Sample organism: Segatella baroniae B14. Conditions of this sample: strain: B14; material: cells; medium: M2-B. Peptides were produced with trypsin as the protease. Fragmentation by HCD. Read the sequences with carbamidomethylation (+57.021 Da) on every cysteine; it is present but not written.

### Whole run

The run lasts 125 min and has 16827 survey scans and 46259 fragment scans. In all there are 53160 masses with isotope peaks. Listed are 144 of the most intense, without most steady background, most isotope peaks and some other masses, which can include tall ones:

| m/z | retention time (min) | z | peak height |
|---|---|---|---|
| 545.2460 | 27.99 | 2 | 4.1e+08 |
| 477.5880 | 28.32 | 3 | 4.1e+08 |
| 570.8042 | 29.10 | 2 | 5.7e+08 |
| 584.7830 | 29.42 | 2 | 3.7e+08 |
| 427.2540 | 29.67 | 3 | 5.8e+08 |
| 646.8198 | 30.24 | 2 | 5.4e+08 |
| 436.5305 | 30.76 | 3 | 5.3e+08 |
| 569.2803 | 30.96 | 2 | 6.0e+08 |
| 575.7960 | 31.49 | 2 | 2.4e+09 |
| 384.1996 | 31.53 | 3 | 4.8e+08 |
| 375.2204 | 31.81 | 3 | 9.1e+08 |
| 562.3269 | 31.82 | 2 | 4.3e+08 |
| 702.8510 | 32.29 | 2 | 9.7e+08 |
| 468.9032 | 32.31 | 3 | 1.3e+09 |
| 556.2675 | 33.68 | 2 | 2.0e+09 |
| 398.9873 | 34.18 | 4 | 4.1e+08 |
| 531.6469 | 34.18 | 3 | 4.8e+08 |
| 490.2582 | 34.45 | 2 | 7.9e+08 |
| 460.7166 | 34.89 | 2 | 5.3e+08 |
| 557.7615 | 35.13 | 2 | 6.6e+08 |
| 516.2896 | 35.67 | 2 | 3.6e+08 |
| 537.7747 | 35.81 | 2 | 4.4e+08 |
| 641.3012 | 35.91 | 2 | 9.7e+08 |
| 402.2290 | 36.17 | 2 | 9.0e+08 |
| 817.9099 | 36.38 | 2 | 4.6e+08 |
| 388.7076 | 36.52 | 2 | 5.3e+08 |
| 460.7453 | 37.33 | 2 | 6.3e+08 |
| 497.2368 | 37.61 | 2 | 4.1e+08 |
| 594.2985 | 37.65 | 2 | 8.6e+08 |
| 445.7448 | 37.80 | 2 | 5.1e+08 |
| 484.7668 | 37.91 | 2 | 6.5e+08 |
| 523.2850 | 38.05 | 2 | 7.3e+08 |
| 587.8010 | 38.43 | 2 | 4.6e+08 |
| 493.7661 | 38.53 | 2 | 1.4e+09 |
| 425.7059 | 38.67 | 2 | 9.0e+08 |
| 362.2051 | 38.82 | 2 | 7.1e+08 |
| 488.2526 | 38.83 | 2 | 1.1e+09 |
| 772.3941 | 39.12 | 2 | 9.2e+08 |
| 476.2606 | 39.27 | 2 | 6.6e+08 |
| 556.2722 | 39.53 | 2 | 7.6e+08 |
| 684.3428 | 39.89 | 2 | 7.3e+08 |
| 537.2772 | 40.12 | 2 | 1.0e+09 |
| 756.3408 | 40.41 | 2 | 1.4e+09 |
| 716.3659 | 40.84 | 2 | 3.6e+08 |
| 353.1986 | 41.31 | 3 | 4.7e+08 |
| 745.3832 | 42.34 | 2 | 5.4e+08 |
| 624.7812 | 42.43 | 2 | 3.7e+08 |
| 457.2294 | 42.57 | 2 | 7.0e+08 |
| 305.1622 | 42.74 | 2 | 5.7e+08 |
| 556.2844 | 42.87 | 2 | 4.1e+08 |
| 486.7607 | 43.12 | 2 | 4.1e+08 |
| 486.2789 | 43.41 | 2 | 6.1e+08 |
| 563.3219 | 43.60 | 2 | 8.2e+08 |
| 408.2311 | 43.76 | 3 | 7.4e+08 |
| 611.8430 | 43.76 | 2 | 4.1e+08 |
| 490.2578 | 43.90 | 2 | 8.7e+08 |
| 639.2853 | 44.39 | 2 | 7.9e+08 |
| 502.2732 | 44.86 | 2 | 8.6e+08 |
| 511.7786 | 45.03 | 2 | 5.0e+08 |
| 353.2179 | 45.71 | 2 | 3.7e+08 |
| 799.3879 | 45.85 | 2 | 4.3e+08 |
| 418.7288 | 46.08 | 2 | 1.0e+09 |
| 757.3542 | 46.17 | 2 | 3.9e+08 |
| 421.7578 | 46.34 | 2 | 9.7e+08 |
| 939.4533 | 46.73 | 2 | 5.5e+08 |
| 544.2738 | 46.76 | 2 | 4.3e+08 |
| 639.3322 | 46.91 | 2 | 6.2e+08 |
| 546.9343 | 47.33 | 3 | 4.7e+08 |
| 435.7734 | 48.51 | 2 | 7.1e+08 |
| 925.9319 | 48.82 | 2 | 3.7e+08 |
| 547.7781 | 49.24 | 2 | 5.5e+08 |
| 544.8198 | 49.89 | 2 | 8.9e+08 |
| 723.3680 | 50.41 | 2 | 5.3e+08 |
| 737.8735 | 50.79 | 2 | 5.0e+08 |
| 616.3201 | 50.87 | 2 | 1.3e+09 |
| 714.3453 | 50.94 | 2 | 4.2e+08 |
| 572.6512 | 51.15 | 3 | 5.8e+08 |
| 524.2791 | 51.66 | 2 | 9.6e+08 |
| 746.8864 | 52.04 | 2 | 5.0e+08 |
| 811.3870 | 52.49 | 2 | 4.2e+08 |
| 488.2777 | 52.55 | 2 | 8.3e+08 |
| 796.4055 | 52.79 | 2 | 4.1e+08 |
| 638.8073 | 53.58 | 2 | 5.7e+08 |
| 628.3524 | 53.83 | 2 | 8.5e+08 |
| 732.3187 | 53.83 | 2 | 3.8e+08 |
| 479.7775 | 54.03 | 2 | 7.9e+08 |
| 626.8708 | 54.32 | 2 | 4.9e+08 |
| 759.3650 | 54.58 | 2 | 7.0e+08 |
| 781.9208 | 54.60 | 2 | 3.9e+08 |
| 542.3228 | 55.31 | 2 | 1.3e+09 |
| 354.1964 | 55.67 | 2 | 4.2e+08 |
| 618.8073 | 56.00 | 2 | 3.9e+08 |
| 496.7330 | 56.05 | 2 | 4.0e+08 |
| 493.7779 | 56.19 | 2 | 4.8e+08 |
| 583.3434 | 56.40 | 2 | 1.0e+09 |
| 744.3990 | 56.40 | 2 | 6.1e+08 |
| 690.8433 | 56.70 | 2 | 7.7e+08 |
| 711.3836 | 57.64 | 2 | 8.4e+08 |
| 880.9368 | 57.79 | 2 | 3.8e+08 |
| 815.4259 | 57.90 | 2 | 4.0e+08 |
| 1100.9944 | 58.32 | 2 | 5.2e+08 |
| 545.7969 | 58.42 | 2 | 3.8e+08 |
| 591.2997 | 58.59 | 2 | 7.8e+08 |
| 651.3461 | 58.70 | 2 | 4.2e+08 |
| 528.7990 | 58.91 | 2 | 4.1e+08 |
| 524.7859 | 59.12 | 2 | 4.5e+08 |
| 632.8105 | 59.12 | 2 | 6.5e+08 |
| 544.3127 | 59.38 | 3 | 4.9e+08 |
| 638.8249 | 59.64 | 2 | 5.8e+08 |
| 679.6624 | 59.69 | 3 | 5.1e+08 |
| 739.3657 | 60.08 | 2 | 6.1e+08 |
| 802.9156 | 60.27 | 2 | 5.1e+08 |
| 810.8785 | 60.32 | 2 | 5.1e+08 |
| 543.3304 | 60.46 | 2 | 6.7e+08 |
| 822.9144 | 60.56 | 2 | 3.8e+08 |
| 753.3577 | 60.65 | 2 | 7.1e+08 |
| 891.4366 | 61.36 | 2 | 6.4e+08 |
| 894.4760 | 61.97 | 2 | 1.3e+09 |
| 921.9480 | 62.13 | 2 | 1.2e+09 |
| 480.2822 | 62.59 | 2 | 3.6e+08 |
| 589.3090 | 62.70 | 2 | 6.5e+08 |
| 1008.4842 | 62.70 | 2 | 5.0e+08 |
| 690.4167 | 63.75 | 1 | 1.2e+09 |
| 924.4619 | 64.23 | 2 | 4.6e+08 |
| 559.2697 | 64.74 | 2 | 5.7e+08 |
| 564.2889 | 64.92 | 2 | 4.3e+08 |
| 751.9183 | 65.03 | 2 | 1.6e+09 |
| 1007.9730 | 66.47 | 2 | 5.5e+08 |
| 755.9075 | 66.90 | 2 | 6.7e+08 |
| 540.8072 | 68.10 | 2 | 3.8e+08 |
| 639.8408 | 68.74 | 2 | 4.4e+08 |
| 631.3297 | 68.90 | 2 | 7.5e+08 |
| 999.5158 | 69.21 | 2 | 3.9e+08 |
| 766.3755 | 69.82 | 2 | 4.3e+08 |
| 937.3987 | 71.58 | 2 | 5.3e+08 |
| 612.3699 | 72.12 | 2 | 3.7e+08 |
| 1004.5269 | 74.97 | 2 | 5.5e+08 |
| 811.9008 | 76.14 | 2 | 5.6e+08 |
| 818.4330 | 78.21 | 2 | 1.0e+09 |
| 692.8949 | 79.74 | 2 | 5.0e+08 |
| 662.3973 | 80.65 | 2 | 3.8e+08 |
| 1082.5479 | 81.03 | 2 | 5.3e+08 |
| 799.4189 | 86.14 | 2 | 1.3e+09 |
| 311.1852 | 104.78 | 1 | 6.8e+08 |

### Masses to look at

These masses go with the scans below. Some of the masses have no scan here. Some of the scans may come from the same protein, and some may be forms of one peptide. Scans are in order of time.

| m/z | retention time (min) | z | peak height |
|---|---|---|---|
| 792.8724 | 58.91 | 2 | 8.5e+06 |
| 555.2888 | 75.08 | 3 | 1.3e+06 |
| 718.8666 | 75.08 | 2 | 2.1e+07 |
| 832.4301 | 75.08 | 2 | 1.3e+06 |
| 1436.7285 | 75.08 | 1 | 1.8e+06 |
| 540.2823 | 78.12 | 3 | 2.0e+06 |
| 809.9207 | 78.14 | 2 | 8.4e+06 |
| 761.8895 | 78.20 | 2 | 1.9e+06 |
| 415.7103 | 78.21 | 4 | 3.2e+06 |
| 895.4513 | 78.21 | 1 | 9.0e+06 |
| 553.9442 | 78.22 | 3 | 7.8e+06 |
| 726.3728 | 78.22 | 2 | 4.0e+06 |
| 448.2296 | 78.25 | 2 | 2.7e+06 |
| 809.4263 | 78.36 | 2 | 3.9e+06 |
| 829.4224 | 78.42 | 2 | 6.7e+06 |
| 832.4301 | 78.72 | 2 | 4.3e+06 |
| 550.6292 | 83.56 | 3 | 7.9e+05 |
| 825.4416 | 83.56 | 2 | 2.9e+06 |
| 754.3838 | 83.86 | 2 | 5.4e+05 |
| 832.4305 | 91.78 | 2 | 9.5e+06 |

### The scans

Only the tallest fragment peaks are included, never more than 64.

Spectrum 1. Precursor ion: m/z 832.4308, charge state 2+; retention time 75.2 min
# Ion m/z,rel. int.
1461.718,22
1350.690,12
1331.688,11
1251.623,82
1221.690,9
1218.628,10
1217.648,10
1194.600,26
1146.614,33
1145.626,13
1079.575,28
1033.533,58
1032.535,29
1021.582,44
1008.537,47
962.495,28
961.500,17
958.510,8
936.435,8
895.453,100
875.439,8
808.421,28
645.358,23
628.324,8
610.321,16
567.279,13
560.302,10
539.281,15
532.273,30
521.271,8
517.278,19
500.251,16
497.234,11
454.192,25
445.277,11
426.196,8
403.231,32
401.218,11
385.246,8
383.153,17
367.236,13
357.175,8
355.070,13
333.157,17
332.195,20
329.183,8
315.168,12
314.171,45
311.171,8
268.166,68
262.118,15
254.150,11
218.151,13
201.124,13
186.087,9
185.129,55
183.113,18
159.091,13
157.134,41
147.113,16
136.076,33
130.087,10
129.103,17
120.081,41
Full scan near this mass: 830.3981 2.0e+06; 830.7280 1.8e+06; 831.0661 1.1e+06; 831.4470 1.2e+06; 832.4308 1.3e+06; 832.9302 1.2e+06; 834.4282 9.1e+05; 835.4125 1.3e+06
Best hit: IAT(fo)VGDAISYIEANAK (strong, 85%); else other (very weak, 15%)
Annotated peaks:
  895.453 y(8)
  1251.623 y(12)
  185.129 b(2)
  1008.537 y(9)
  314.171 b(3)
  157.134 a(2)
  136.076 Y immonium
  403.231 y(4)
  532.273 y(5)
  1079.575 y(10)
  808.421 y(7)
  1194.600 y(11)
  645.358 y(6)
  1461.718 y(14)-H2O
  332.195 y(3)
  129.103 y(1)-H2O
  147.113 y(1)
  218.151 y(2)
  567.279 b(6)-H2O
  201.124 y(2)-NH3
  1350.690 y(13)
  315.168 y(3)-NH3
  130.087 y(1)-NH3
  186.087 internal AN
  357.175 internal AT(fo)VG

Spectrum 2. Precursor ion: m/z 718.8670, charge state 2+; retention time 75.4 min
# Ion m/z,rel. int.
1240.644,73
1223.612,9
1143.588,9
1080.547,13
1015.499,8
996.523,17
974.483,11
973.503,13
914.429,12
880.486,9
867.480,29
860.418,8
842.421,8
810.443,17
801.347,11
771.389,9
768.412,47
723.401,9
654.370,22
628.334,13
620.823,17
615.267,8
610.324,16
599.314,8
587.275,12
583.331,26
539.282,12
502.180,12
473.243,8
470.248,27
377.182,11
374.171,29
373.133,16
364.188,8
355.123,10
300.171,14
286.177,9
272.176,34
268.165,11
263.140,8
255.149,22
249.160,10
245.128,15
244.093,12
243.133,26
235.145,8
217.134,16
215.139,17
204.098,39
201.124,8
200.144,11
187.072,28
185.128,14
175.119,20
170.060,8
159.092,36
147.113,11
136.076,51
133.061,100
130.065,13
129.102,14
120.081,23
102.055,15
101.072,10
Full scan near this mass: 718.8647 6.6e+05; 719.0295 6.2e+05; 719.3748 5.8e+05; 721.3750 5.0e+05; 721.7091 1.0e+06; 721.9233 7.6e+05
Best hit: IATVGDAISYIEAN (strong, 90%)
Annotated peaks:
  133.061 y(1)
  136.076 Y immonium
  204.098 y(2)
  187.072 y(2)-NH3
  810.443 b(9)-H2O
  610.324 b(7)-H2O
  102.055 E immonium
  185.128 b(2)
  973.503 b(10)-H2O
  628.334 b(7)
  539.282 b(6)-H2O
  244.093 internal GDA
  268.165 b(3)-H2O
  723.401 b(8)-H2O
  286.177 b(3)
  364.188 internal ISY

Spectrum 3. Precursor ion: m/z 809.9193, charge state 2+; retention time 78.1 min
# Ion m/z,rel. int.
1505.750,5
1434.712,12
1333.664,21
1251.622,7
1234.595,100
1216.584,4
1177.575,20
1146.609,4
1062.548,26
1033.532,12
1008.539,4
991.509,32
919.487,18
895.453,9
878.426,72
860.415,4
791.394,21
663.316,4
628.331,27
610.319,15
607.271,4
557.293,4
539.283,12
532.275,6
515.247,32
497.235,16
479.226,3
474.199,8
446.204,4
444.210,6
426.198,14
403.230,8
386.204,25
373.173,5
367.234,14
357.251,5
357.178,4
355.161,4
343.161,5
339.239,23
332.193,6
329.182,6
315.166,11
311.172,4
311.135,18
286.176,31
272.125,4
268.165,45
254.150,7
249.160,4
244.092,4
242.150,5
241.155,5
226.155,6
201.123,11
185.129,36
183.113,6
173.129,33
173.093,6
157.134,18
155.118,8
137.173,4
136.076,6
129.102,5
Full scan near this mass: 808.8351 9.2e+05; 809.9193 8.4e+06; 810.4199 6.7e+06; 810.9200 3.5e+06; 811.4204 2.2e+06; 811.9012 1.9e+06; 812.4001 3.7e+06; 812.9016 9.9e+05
Best hit: unknown

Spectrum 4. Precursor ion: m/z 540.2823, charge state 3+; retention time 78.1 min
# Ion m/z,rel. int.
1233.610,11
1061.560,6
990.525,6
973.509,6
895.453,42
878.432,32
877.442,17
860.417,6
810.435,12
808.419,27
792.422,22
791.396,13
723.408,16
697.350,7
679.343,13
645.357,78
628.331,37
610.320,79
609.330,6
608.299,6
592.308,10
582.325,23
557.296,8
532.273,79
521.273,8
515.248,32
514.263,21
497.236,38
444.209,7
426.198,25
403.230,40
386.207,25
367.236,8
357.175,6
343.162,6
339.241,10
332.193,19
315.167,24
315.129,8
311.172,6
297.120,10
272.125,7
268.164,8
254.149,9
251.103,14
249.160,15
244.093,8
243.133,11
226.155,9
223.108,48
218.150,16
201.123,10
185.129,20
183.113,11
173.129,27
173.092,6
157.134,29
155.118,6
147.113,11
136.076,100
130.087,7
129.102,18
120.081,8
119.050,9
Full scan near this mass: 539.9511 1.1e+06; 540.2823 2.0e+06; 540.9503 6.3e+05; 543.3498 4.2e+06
Best hit: unassigned

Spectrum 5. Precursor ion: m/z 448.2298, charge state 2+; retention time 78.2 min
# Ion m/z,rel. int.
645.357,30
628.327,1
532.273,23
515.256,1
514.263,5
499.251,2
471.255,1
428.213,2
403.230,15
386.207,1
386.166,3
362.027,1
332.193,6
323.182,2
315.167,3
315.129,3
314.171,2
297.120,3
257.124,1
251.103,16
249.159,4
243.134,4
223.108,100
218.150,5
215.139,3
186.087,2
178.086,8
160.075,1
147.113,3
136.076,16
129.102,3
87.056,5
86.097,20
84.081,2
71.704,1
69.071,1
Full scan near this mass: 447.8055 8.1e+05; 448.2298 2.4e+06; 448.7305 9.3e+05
Against scan 1, the neutral mass is about 768.40 Da lighter. Shared peaks include that scan's y(1), y(2), y(3), y(4), y(5) and y(6).
Best hit: SYIEANAK (very strong, 99%)
Annotated peaks:
  223.108 a(2)
  645.357 y(6)
  532.273 y(5)
  86.097 L/I immonium
  251.103 b(2)
  136.076 Y immonium
  403.230 y(4)
  332.193 y(3)
  218.150 y(2)
  87.056 N immonium
  514.263 y(5)-H2O
  243.134 internal IE
  147.113 y(1)
  315.167 y(3)-NH3
  297.120 internal EAN-H2O
  315.129 internal EAN
  129.102 y(1)-H2O
  215.139 internal IE-CO
  386.166 internal EANA
  428.213 internal IEAN
  186.087 internal AN
  314.171 internal IEA
  323.182 y(6)^2
  84.081 K-NH3 immonium
  257.124 internal ANA
  386.207 y(4)-NH3
  628.327 y(6)-NH3

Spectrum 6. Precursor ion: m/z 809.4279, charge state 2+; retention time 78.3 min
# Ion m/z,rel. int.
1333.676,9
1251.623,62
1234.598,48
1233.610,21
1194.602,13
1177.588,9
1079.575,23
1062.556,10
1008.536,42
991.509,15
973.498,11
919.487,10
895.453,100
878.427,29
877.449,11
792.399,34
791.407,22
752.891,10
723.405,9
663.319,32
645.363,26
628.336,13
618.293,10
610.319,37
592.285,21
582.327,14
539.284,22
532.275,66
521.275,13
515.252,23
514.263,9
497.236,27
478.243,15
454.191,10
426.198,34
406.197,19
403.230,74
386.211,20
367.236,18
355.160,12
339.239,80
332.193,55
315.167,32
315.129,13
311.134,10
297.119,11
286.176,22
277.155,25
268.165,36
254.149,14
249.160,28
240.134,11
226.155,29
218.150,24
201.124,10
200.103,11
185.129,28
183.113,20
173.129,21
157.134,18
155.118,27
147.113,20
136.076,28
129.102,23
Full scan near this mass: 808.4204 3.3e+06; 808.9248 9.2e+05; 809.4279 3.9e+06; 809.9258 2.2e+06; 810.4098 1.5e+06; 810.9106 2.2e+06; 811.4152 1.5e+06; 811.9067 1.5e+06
Best hit: IAT(-h2o)VGDAISYIEANAK (weak, 50%); else other (weak, 50%)
Annotated peaks:
  895.453 y(8)
  339.239 a(4)
  403.230 y(4)
  532.275 y(5)
  1251.623 y(12)
  332.193 y(3)
  1234.598 y(12)-NH3
  1008.536 y(9)
  610.319 b(7)
  268.165 b(3)
  315.167 y(3)-NH3
  878.427 y(8)-NH3
  185.129 b(2)
  136.076 Y immonium
  249.160 internal YI-CO
  155.118 internal T(-h2o)V-CO
  645.363 y(6)
  277.155 internal YI
  218.150 y(2)
  515.252 y(5)-NH3
  129.102 y(1)-H2O
  1079.575 y(10)
  539.284 b(6)
  1233.610 y(12)-H2O
  183.113 internal T(-h2o)V
  147.113 y(1)
  406.197 internal YIE
  157.134 a(2)
  367.236 b(4)
  991.509 y(9)-NH3
  254.149 internal AT(-h2o)V
  582.327 a(7)
  1194.602 y(11)
  315.129 internal EAN
  521.275 b(6)-H2O
  628.336 y(6)-NH3
  355.160 internal T(-h2o)VGD
  973.498 b(10)
  877.449 y(8)-H2O
  240.134 internal T(-h2o)VG
  297.119 internal EAN-H2O
  1062.556 y(10)-NH3
  201.124 y(2)-NH3
  752.891 y(15)^2
  723.405 b(8)
  514.263 y(5)-H2O
  1333.676 y(13)-NH3

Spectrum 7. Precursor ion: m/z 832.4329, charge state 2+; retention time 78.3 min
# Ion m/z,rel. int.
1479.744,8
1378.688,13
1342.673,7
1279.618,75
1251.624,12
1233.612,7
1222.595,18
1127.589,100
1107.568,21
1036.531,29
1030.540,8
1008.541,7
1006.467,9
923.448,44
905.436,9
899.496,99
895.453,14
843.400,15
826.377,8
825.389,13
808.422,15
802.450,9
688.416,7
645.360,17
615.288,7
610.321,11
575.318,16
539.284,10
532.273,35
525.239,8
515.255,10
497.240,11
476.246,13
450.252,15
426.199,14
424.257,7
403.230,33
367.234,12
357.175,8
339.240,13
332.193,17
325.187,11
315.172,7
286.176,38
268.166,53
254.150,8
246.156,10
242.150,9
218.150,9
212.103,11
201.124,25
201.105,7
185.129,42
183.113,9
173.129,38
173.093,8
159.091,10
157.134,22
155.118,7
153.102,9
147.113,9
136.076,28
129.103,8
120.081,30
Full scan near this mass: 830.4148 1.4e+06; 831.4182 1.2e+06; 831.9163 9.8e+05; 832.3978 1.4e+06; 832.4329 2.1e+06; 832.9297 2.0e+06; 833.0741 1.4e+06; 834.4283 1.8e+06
The same precursor as scan 1, but 3 min later. A modification may sit on another residue here, which would move the fragments between the two sites. Recurring here: that scan's b(2), y(1), y(2), y(3), y(4), y(5), y(6) and y(7).
Best hit: IATVGDAIS(fo)YIEANAK (strong, 90%)
Annotated peaks:
  1279.618 y(12)
  268.166 b(3)-H2O
  923.448 y(8)
  185.129 b(2)
  286.176 b(3)
  532.273 y(5)
  403.230 y(4)
  1036.531 y(9)
  136.076 Y immonium
  201.124 y(2)-NH3
  157.134 a(2)
  1107.568 y(10)
  1222.595 y(11)
  645.360 y(6)
  332.193 y(3)
  808.422 y(7)
  1378.688 y(13)
  367.234 b(4)-H2O
  610.321 b(7)-H2O
  539.284 b(6)-H2O
  905.436 y(8)-H2O
  218.150 y(2)
  147.113 y(1)
  1479.744 y(14)
  173.093 internal AT
  129.103 y(1)-H2O
  357.175 internal GDAI
  424.257 b(5)-H2O

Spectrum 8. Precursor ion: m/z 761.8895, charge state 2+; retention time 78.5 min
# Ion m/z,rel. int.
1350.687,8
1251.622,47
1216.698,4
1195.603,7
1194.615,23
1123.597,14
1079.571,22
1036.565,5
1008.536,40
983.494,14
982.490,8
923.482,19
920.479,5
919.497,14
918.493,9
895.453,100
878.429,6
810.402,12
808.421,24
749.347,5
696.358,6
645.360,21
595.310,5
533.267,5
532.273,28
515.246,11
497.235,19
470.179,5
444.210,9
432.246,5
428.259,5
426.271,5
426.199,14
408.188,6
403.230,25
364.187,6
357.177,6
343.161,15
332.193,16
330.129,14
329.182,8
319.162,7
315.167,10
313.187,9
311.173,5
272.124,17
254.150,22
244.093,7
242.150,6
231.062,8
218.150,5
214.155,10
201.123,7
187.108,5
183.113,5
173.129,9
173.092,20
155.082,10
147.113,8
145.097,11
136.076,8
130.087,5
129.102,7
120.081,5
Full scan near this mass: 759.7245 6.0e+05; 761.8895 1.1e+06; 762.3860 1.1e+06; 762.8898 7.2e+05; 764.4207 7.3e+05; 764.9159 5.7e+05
Compared with scan 5, the neutral mass is about 627.32 Da heavier. Shared peaks include that scan's y(1), y(2), y(3), y(4), y(5) and y(6). Shifted by that mass: that scan's b(2) to 878.429 (b(9) here).
Best hit: ATVGDAISYIEANAK (very strong, 99%)
Annotated peaks:
  895.453 y(8)
  1251.622 y(12)
  1008.536 y(9)
  532.273 y(5)
  403.230 y(4)
  808.421 y(7)
  254.150 b(3)-H2O
  1079.571 y(10)
  645.360 y(6)
  173.092 b(2)
  497.235 b(6)-H2O
  272.124 internal VGD
  332.193 y(3)
  343.161 internal VGDA
  426.199 b(5)-H2O
  515.246 b(6)
  145.097 a(2)
  315.167 y(3)-NH3
  155.082 b(2)-H2O
  444.210 b(5)
  329.182 b(4)
  1350.687 y(13)
  147.113 y(1)
  136.076 Y immonium
  244.093 internal GDA
  129.102 y(1)-H2O
  201.123 y(2)-NH3
  878.429 b(9)
  357.177 internal GDAI
  364.187 internal ISY
  218.150 y(2)
  311.173 b(4)-H2O
  130.087 y(1)-NH3

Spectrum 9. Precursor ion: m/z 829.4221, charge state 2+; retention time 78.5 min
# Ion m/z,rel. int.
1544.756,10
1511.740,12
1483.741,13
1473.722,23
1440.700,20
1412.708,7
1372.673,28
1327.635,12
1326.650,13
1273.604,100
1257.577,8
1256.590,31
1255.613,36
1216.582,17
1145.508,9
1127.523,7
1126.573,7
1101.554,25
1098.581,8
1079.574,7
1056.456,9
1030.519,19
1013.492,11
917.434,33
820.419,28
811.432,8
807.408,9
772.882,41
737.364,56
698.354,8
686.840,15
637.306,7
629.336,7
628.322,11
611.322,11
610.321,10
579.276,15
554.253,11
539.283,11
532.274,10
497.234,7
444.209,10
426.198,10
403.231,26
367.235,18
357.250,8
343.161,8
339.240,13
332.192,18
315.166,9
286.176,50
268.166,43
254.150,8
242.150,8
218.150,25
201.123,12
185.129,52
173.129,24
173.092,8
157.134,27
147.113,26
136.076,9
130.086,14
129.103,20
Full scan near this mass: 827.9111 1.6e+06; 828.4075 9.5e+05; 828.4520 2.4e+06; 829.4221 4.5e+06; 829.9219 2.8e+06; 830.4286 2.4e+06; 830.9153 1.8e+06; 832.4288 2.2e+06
Best hit: unassigned

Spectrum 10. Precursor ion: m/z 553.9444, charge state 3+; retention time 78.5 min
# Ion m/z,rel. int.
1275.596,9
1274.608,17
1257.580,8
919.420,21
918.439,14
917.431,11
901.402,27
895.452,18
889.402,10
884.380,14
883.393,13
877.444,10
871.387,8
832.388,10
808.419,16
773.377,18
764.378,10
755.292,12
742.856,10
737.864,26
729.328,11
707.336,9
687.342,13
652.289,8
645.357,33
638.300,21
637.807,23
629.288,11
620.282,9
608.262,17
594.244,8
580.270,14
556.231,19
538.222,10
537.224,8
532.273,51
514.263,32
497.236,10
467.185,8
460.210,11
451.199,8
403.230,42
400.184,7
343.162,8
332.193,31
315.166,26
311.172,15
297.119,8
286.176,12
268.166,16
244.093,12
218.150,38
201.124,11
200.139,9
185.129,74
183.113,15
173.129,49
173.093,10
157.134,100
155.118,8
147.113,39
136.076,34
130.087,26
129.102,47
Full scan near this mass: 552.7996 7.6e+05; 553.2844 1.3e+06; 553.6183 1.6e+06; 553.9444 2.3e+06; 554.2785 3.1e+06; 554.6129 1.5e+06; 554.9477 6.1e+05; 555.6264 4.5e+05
Best hit: unassigned

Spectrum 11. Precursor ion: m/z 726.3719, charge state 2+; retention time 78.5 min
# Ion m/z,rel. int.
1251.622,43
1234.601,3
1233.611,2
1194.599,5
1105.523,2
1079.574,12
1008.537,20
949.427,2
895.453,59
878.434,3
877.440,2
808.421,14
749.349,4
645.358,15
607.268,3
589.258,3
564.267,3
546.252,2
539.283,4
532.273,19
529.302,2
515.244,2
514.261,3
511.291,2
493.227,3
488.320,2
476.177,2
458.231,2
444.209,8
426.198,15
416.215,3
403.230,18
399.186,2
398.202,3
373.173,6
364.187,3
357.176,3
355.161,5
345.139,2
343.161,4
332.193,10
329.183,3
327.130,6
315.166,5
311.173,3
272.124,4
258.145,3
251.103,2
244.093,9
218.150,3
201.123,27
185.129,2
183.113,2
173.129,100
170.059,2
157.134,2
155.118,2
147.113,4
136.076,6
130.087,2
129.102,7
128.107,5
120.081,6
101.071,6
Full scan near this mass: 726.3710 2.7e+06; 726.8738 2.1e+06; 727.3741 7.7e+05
Relative to scan 8, the neutral mass is about 71.04 Da lighter. The two peak together, so the shorter may have broken off the longer in the ion source. The peaks in common include that scan's y(4), y(5), y(6), y(7), y(8), y(9), y(10) and y(12). Shifted by that mass: scan 8's b(4) to 258.145 (b(3) here), b(5) to 373.173 (b(4) here), b(6) to 444.209 (b(5) here).
Best hit: TVGDAISYIEANAK (very strong, 99%)
Annotated peaks:
  173.129 a(2)
  895.453 y(8)
  1251.622 y(12)
  201.123 b(2)
  1008.537 y(9)
  532.273 y(5)
  403.230 y(4)
  645.358 y(6)
  426.198 b(5)-H2O
  808.421 y(7)
  1079.574 y(10)
  332.193 y(3)
  244.093 internal GDA
  444.209 b(5)
  129.102 y(1)-H2O
  373.173 b(4)
  136.076 Y immonium
  315.166 y(3)-NH3
  1194.599 y(11)
  355.161 b(4)-H2O
  272.124 internal VGD
  343.161 internal VGDA
  539.283 b(6)-H2O
  147.113 y(1)
  258.145 b(3)
  1234.601 b(12)
  416.215 a(5)
  218.150 y(2)
  357.176 internal GDAI
  364.187 internal ISY
  514.261 y(5)-H2O
  878.434 y(8)-NH3
  493.227 internal SYIE
  251.103 internal SY
  157.134 internal AI-CO
  185.129 internal AI
  183.113 b(2)-H2O
  1233.611 y(12)-H2O
  877.440 y(8)-H2O
  130.087 y(1)-NH3
  515.244 y(5)-NH3

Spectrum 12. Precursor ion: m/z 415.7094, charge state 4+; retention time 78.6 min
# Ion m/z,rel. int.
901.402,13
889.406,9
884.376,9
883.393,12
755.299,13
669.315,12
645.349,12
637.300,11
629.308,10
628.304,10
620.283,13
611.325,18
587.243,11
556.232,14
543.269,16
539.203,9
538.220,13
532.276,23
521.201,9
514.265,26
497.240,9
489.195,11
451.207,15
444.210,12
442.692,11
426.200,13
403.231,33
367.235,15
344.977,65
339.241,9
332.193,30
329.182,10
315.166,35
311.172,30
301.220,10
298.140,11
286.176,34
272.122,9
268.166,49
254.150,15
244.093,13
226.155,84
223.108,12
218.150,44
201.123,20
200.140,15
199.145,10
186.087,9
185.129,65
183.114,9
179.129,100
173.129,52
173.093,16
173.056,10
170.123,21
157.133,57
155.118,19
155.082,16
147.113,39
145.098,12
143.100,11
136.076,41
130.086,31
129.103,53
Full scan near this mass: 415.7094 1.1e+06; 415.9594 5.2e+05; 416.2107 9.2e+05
Relative to scan 1, this peptide measures about 4.04 Da lighter. The peaks in common include scan 1's b(2), y(1), y(2), y(3) and y(4).
Best hit: IATVGDAISYIEANAK with an aluminium ion in place of three protons (+23.958 Da) (unlocalised) (strong, 90%)
Annotated peaks:
  185.129 b(2)
  157.133 a(2)
  129.103 y(1)-H2O
  268.166 b(3)-H2O
  218.150 y(2)
  136.076 Y immonium
  147.113 y(1)
  315.166 y(3)-NH3
  286.176 b(3)
  403.231 y(4)
  130.086 y(1)-NH3
  332.193 y(3)
  201.123 y(2)-NH3
  543.269 y(10)-H2O^2
  155.082 internal AT-H2O
  173.093 internal AT
  200.140 y(2)-H2O
  367.235 b(4)-H2O
  451.207 y(8)-H2O^2
  556.232 y(5)
  244.093 internal GDA
  901.402 y(8)-H2O
  538.220 y(5)-H2O
  145.098 internal AT-CO
  669.315 y(6)
  329.182 internal ATVG
  173.056 internal GD
  272.122 internal VGD
  186.087 internal AN
  539.203 y(5)-NH3

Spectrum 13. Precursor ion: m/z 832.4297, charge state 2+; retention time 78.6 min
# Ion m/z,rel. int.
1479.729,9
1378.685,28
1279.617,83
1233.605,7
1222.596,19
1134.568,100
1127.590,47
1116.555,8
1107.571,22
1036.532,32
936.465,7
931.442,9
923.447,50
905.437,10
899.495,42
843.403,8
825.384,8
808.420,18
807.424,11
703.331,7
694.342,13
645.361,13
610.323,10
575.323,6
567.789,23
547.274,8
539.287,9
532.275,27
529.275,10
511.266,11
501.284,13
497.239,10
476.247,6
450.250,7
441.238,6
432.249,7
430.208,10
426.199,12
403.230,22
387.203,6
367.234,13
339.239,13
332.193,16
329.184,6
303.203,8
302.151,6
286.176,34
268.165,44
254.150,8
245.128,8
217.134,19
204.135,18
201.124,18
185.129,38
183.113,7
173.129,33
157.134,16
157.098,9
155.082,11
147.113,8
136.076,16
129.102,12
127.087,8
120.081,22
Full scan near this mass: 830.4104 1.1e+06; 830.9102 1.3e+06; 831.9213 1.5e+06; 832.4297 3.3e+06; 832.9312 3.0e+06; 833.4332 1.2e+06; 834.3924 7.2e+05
The same precursor as scan 1, but 3 min later. A modification may sit on another residue here, which would move the fragments between the two sites. The peaks in common include that scan's b(2), y(1), y(3), y(4), y(5), y(6) and y(7).
Best hit: IATVGDAIS(fo)YIEANAK (strong, 90%)
Annotated peaks:
  1279.617 y(12)
  923.447 y(8)
  268.165 b(3)-H2O
  185.129 b(2)
  286.176 b(3)
  1036.532 y(9)
  1378.685 y(13)
  532.275 y(5)
  403.230 y(4)
  1107.571 y(10)
  1222.596 y(11)
  808.420 y(7)
  201.124 y(2)-NH3
  332.193 y(3)
  136.076 Y immonium
  157.134 a(2)
  645.361 y(6)
  367.234 b(4)-H2O
  129.102 y(1)-H2O
  610.323 b(7)-H2O
  905.437 y(8)-H2O
  539.287 b(6)-H2O
  1479.729 y(14)
  157.098 internal VG
  147.113 y(1)
  329.184 internal ATVG

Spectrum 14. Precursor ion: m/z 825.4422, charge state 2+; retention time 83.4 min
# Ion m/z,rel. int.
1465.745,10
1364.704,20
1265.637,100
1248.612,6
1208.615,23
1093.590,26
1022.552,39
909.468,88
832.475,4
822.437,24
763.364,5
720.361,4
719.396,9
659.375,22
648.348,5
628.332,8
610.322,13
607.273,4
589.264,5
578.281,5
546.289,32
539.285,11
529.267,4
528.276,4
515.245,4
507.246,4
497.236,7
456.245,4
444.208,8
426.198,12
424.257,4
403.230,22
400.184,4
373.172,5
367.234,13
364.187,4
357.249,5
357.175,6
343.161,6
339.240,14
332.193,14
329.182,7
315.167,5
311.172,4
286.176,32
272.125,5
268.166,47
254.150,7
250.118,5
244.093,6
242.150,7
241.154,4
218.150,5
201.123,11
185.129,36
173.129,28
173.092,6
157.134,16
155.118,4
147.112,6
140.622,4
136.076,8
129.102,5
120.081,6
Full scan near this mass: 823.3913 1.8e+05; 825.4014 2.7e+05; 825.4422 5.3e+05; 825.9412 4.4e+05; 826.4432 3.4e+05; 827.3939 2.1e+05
Relative to scan 12, this peptide measures about 9.94 Da lighter. Recurring here: scan 12's b(2), b(3), y(1), y(2), y(3) and y(4). Shifted by that mass: that scan's y(5) to 546.289, y(6) to 659.375.
Best hit: IATVGDAISYIE(me)ANAK (strong, 90%)
Annotated peaks:
  1265.637 y(12)
  909.468 y(8)
  268.166 b(3)-H2O
  1022.552 y(9)
  185.129 b(2)
  546.289 y(5)
  286.176 b(3)
  1093.590 y(10)
  822.437 y(7)
  1208.615 y(11)
  659.375 y(6)
  403.230 y(4)
  1364.704 y(13)
  157.134 a(2)
  332.193 y(3)
  367.234 b(4)-H2O
  610.322 b(7)-H2O
  539.285 b(6)-H2O
  201.123 y(2)-NH3
  1465.745 y(14)
  628.332 b(7)
  136.076 Y immonium
  329.182 internal ATVG
  343.161 internal VGDA
  357.175 internal GDAI
  1248.612 y(12)-NH3
  173.092 internal AT
  147.112 y(1)
  244.093 internal GDA
  373.172 internal TVGD
  218.150 y(2)
  272.125 internal VGD
  129.102 y(1)-H2O
  315.167 y(3)-NH3
  364.187 internal ISY
  528.276 y(5)-H2O
  529.267 y(5)-NH3
  424.257 b(5)-H2O
  400.184 internal E(me)ANA
  507.246 internal SYIE(me)

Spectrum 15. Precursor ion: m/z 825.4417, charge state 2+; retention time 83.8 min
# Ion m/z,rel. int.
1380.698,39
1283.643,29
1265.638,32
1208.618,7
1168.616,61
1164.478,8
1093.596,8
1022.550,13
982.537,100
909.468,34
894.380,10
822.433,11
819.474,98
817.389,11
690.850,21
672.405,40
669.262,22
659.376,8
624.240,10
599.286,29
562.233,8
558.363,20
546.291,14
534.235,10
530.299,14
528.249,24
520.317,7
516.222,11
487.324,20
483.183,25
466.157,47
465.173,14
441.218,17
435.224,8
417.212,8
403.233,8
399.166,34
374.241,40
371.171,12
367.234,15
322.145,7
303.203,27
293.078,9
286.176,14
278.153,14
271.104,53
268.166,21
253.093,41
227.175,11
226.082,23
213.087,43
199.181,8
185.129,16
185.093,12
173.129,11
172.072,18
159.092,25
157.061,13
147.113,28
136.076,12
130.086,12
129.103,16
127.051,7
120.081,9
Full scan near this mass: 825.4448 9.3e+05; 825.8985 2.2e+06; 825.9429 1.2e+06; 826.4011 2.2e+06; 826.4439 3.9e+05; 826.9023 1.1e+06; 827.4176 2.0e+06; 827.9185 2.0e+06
Same precursor as scan 14 and at about the same time. The peaks in common include that scan's y(5), y(6), y(7), y(8), y(9), y(10), y(11) and y(12).
Best hit: IATVGDAISYIE(me)ANAK (strong, 90%)
Annotated peaks:
  909.468 y(8)
  1265.638 y(12)
  147.113 y(1)
  268.166 b(3)-H2O
  129.103 y(1)-H2O
  185.129 b(2)
  367.234 b(4)-H2O
  546.291 y(5)
  286.176 b(3)
  1022.550 y(9)
  130.086 y(1)-NH3
  136.076 Y immonium
  822.433 y(7)
  403.233 y(4)
  659.376 y(6)
  1093.596 y(10)
  1208.618 y(11)

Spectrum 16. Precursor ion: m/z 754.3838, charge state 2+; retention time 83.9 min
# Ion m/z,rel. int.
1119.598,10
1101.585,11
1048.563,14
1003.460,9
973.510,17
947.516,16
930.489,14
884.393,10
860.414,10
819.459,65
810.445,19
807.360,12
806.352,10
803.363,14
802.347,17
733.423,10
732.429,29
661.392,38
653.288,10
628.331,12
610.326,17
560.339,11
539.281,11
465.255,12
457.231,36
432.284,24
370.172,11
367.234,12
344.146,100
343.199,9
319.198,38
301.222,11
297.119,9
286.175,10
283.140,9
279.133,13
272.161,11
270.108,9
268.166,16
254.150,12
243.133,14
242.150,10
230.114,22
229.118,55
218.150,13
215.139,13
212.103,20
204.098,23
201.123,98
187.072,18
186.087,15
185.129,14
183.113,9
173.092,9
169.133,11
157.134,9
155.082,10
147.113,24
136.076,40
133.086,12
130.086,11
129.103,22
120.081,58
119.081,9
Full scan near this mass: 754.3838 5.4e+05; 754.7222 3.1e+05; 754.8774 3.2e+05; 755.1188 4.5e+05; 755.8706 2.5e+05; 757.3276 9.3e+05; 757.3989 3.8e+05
Compared with scan 2, the neutral mass is about 71.03 Da heavier. Recurring here: scan 2's b(2), b(3) and b(7). Moved by the same mass: scan 2's y(1) to 204.098 (y(2) here).
Best hit: IATVGDAISYIEANA (strong, 85%); else other (very weak, 15%)
Annotated peaks:
  136.076 Y immonium
  204.098 y(2)
  810.445 b(9)-H2O
  187.072 y(2)-NH3
  973.510 b(10)-H2O
  610.326 b(7)-H2O
  268.166 b(3)-H2O
  186.087 y(2)-H2O
  185.129 b(2)
  628.331 b(7)
  367.234 b(4)-H2O
  539.281 b(6)-H2O
  286.175 b(3)
  157.134 a(2)

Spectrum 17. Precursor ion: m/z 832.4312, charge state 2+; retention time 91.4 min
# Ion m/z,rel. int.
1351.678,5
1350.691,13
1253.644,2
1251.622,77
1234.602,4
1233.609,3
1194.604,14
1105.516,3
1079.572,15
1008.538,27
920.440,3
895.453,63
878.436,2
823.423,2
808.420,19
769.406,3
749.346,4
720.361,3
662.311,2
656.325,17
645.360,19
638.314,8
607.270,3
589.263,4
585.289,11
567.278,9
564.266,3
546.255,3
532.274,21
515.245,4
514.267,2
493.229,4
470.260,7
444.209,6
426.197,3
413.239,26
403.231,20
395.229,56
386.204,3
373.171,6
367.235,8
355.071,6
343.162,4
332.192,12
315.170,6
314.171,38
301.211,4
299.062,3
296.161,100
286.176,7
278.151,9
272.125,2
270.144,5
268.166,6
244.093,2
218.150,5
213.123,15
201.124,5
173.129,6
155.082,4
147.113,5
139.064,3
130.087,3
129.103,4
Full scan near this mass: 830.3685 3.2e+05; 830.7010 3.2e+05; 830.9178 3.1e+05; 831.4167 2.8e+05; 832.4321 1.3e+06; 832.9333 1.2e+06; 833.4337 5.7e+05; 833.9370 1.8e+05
The same precursor as scan 1, but 16 min later. A modification may sit on another residue here, which would move the fragments between the two sites. The peaks in common include scan 1's y(6), y(7), y(8), y(9), y(10), y(11), y(12) and y(13).
Best hit: (fo)-IATVGDAISYIEANAK (strong, 85%); else other (very weak, 15%)
Annotated peaks:
  296.161 b(3)-H2O
  1251.622 y(12)
  895.453 y(8)
  395.229 b(4)-H2O
  314.171 b(3)
  1008.538 y(9)
  413.239 b(4)
  532.274 y(5)
  403.231 y(4)
  808.420 y(7)
  645.360 y(6)
  656.325 b(7)
  213.123 b(2)
  1079.572 y(10)
  1194.604 y(11)
  1350.691 y(13)
  332.192 y(3)
  585.289 b(6)
  567.278 b(6)-H2O
  638.314 b(7)-H2O
  470.260 b(5)
  286.176 a(3)
  315.170 y(3)-NH3
  373.171 internal TVGD
  201.124 y(2)-NH3
  147.113 y(1)
  218.150 y(2)
  1234.602 y(12)-NH3
  343.162 internal VGDA
  515.245 y(5)-NH3
  129.103 y(1)-H2O
  493.229 internal SYIE
  130.087 y(1)-NH3
  1233.609 y(12)-H2O
  769.406 b(8)
  386.204 y(4)-NH3
  272.125 internal VGD
  244.093 internal GDA
  514.267 y(5)-H2O
  823.423 p-H2O^2

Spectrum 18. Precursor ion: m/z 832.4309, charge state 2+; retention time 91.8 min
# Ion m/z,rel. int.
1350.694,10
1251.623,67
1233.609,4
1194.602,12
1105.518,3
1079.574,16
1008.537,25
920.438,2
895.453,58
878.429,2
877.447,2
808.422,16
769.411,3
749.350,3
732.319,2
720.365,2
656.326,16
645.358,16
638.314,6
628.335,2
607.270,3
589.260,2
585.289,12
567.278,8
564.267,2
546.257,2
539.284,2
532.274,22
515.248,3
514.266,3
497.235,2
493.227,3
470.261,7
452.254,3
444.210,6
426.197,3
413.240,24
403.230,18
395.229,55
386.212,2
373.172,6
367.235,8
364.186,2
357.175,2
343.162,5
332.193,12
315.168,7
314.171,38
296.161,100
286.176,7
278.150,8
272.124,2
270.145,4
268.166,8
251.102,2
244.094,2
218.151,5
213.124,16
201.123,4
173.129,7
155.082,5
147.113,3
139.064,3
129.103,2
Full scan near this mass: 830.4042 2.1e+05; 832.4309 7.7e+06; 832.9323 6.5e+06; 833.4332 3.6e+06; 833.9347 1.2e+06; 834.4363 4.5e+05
The same precursor as scan 1, but 17 min later. A modification may sit on another residue here, which would move the fragments between the two sites. Shared peaks include that scan's y(6), y(7), y(8), y(9), y(10), y(11), y(12) and y(13).
Best hit: (fo)-IATVGDAISYIEANAK (strong, 85%); else other (very weak, 15%)
Annotated peaks:
  296.161 b(3)-H2O
  1251.623 y(12)
  895.453 y(8)
  395.229 b(4)-H2O
  314.171 b(3)
  1008.537 y(9)
  413.240 b(4)
  532.274 y(5)
  403.230 y(4)
  656.326 b(7)
  1079.574 y(10)
  808.422 y(7)
  645.358 y(6)
  213.124 b(2)
  332.193 y(3)
  585.289 b(6)
  1194.602 y(11)
  1350.694 y(13)
  567.278 b(6)-H2O
  470.261 b(5)
  315.168 y(3)-NH3
  286.176 a(3)
  638.314 b(7)-H2O
  373.172 internal TVGD
  343.162 internal VGDA
  218.151 y(2)
  1233.609 y(12)-H2O
  201.123 y(2)-NH3
  769.411 b(8)
  514.266 y(5)-H2O
  515.248 y(5)-NH3
  452.254 b(5)-H2O
  147.113 y(1)
  493.227 internal SYIE
  878.429 y(8)-NH3
  272.124 internal VGD
  129.103 y(1)-H2O
  364.186 internal ISY
  628.335 y(6)-NH3
  244.094 internal GDA
  877.447 y(8)-H2O
  357.175 internal GDAI
  251.102 internal SY

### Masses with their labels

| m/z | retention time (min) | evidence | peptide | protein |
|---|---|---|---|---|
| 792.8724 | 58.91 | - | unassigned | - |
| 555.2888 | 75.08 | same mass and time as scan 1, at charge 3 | IAT(fo)VGDAISYIEANAK | acpP |
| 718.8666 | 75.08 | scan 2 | IATVGDAISYIEAN | acpP |
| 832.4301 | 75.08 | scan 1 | IAT(fo)VGDAISYIEANAK | acpP |
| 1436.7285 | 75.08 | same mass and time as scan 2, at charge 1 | IATVGDAISYIEAN | acpP |
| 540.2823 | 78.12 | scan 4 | unassigned | - |
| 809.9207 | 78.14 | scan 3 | unassigned | - |
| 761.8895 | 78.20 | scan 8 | ATVGDAISYIEANAK | acpP |
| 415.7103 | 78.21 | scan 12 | IATVGDAISYIEANAK with an aluminium ion in place of three protons (+23.958 Da) (unlocalised) | acpP |
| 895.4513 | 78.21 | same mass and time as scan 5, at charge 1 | SYIEANAK | acpP |
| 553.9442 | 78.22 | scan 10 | unassigned | - |
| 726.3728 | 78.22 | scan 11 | TVGDAISYIEANAK | acpP |
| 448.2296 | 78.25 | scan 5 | SYIEANAK | acpP |
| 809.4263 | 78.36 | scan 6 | IAT(-h2o)VGDAISYIEANAK (only a guess) | acpP, if the peptide is right |
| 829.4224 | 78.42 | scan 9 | unassigned | - |
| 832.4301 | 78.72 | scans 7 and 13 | IATVGDAIS(fo)YIEANAK | acpP |
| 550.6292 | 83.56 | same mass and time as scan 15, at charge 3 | IATVGDAISYIE(me)ANAK | acpP |
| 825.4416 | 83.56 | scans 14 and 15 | IATVGDAISYIE(me)ANAK | acpP |
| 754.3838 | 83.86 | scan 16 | IATVGDAISYIEANA | acpP |
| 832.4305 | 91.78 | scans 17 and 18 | (fo)-IATVGDAISYIEANAK | acpP |

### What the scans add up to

- Scans 1, 2, 5, 7, 8, 11, 12, 13, 14, 15, 16, 17 and 18: 6 peptides of Acyl carrier protein (acpP, D8DXQ0, Segatella baroniae). These scans cover residues 63-78 of its 78 residues. Scan 6 may belong here too.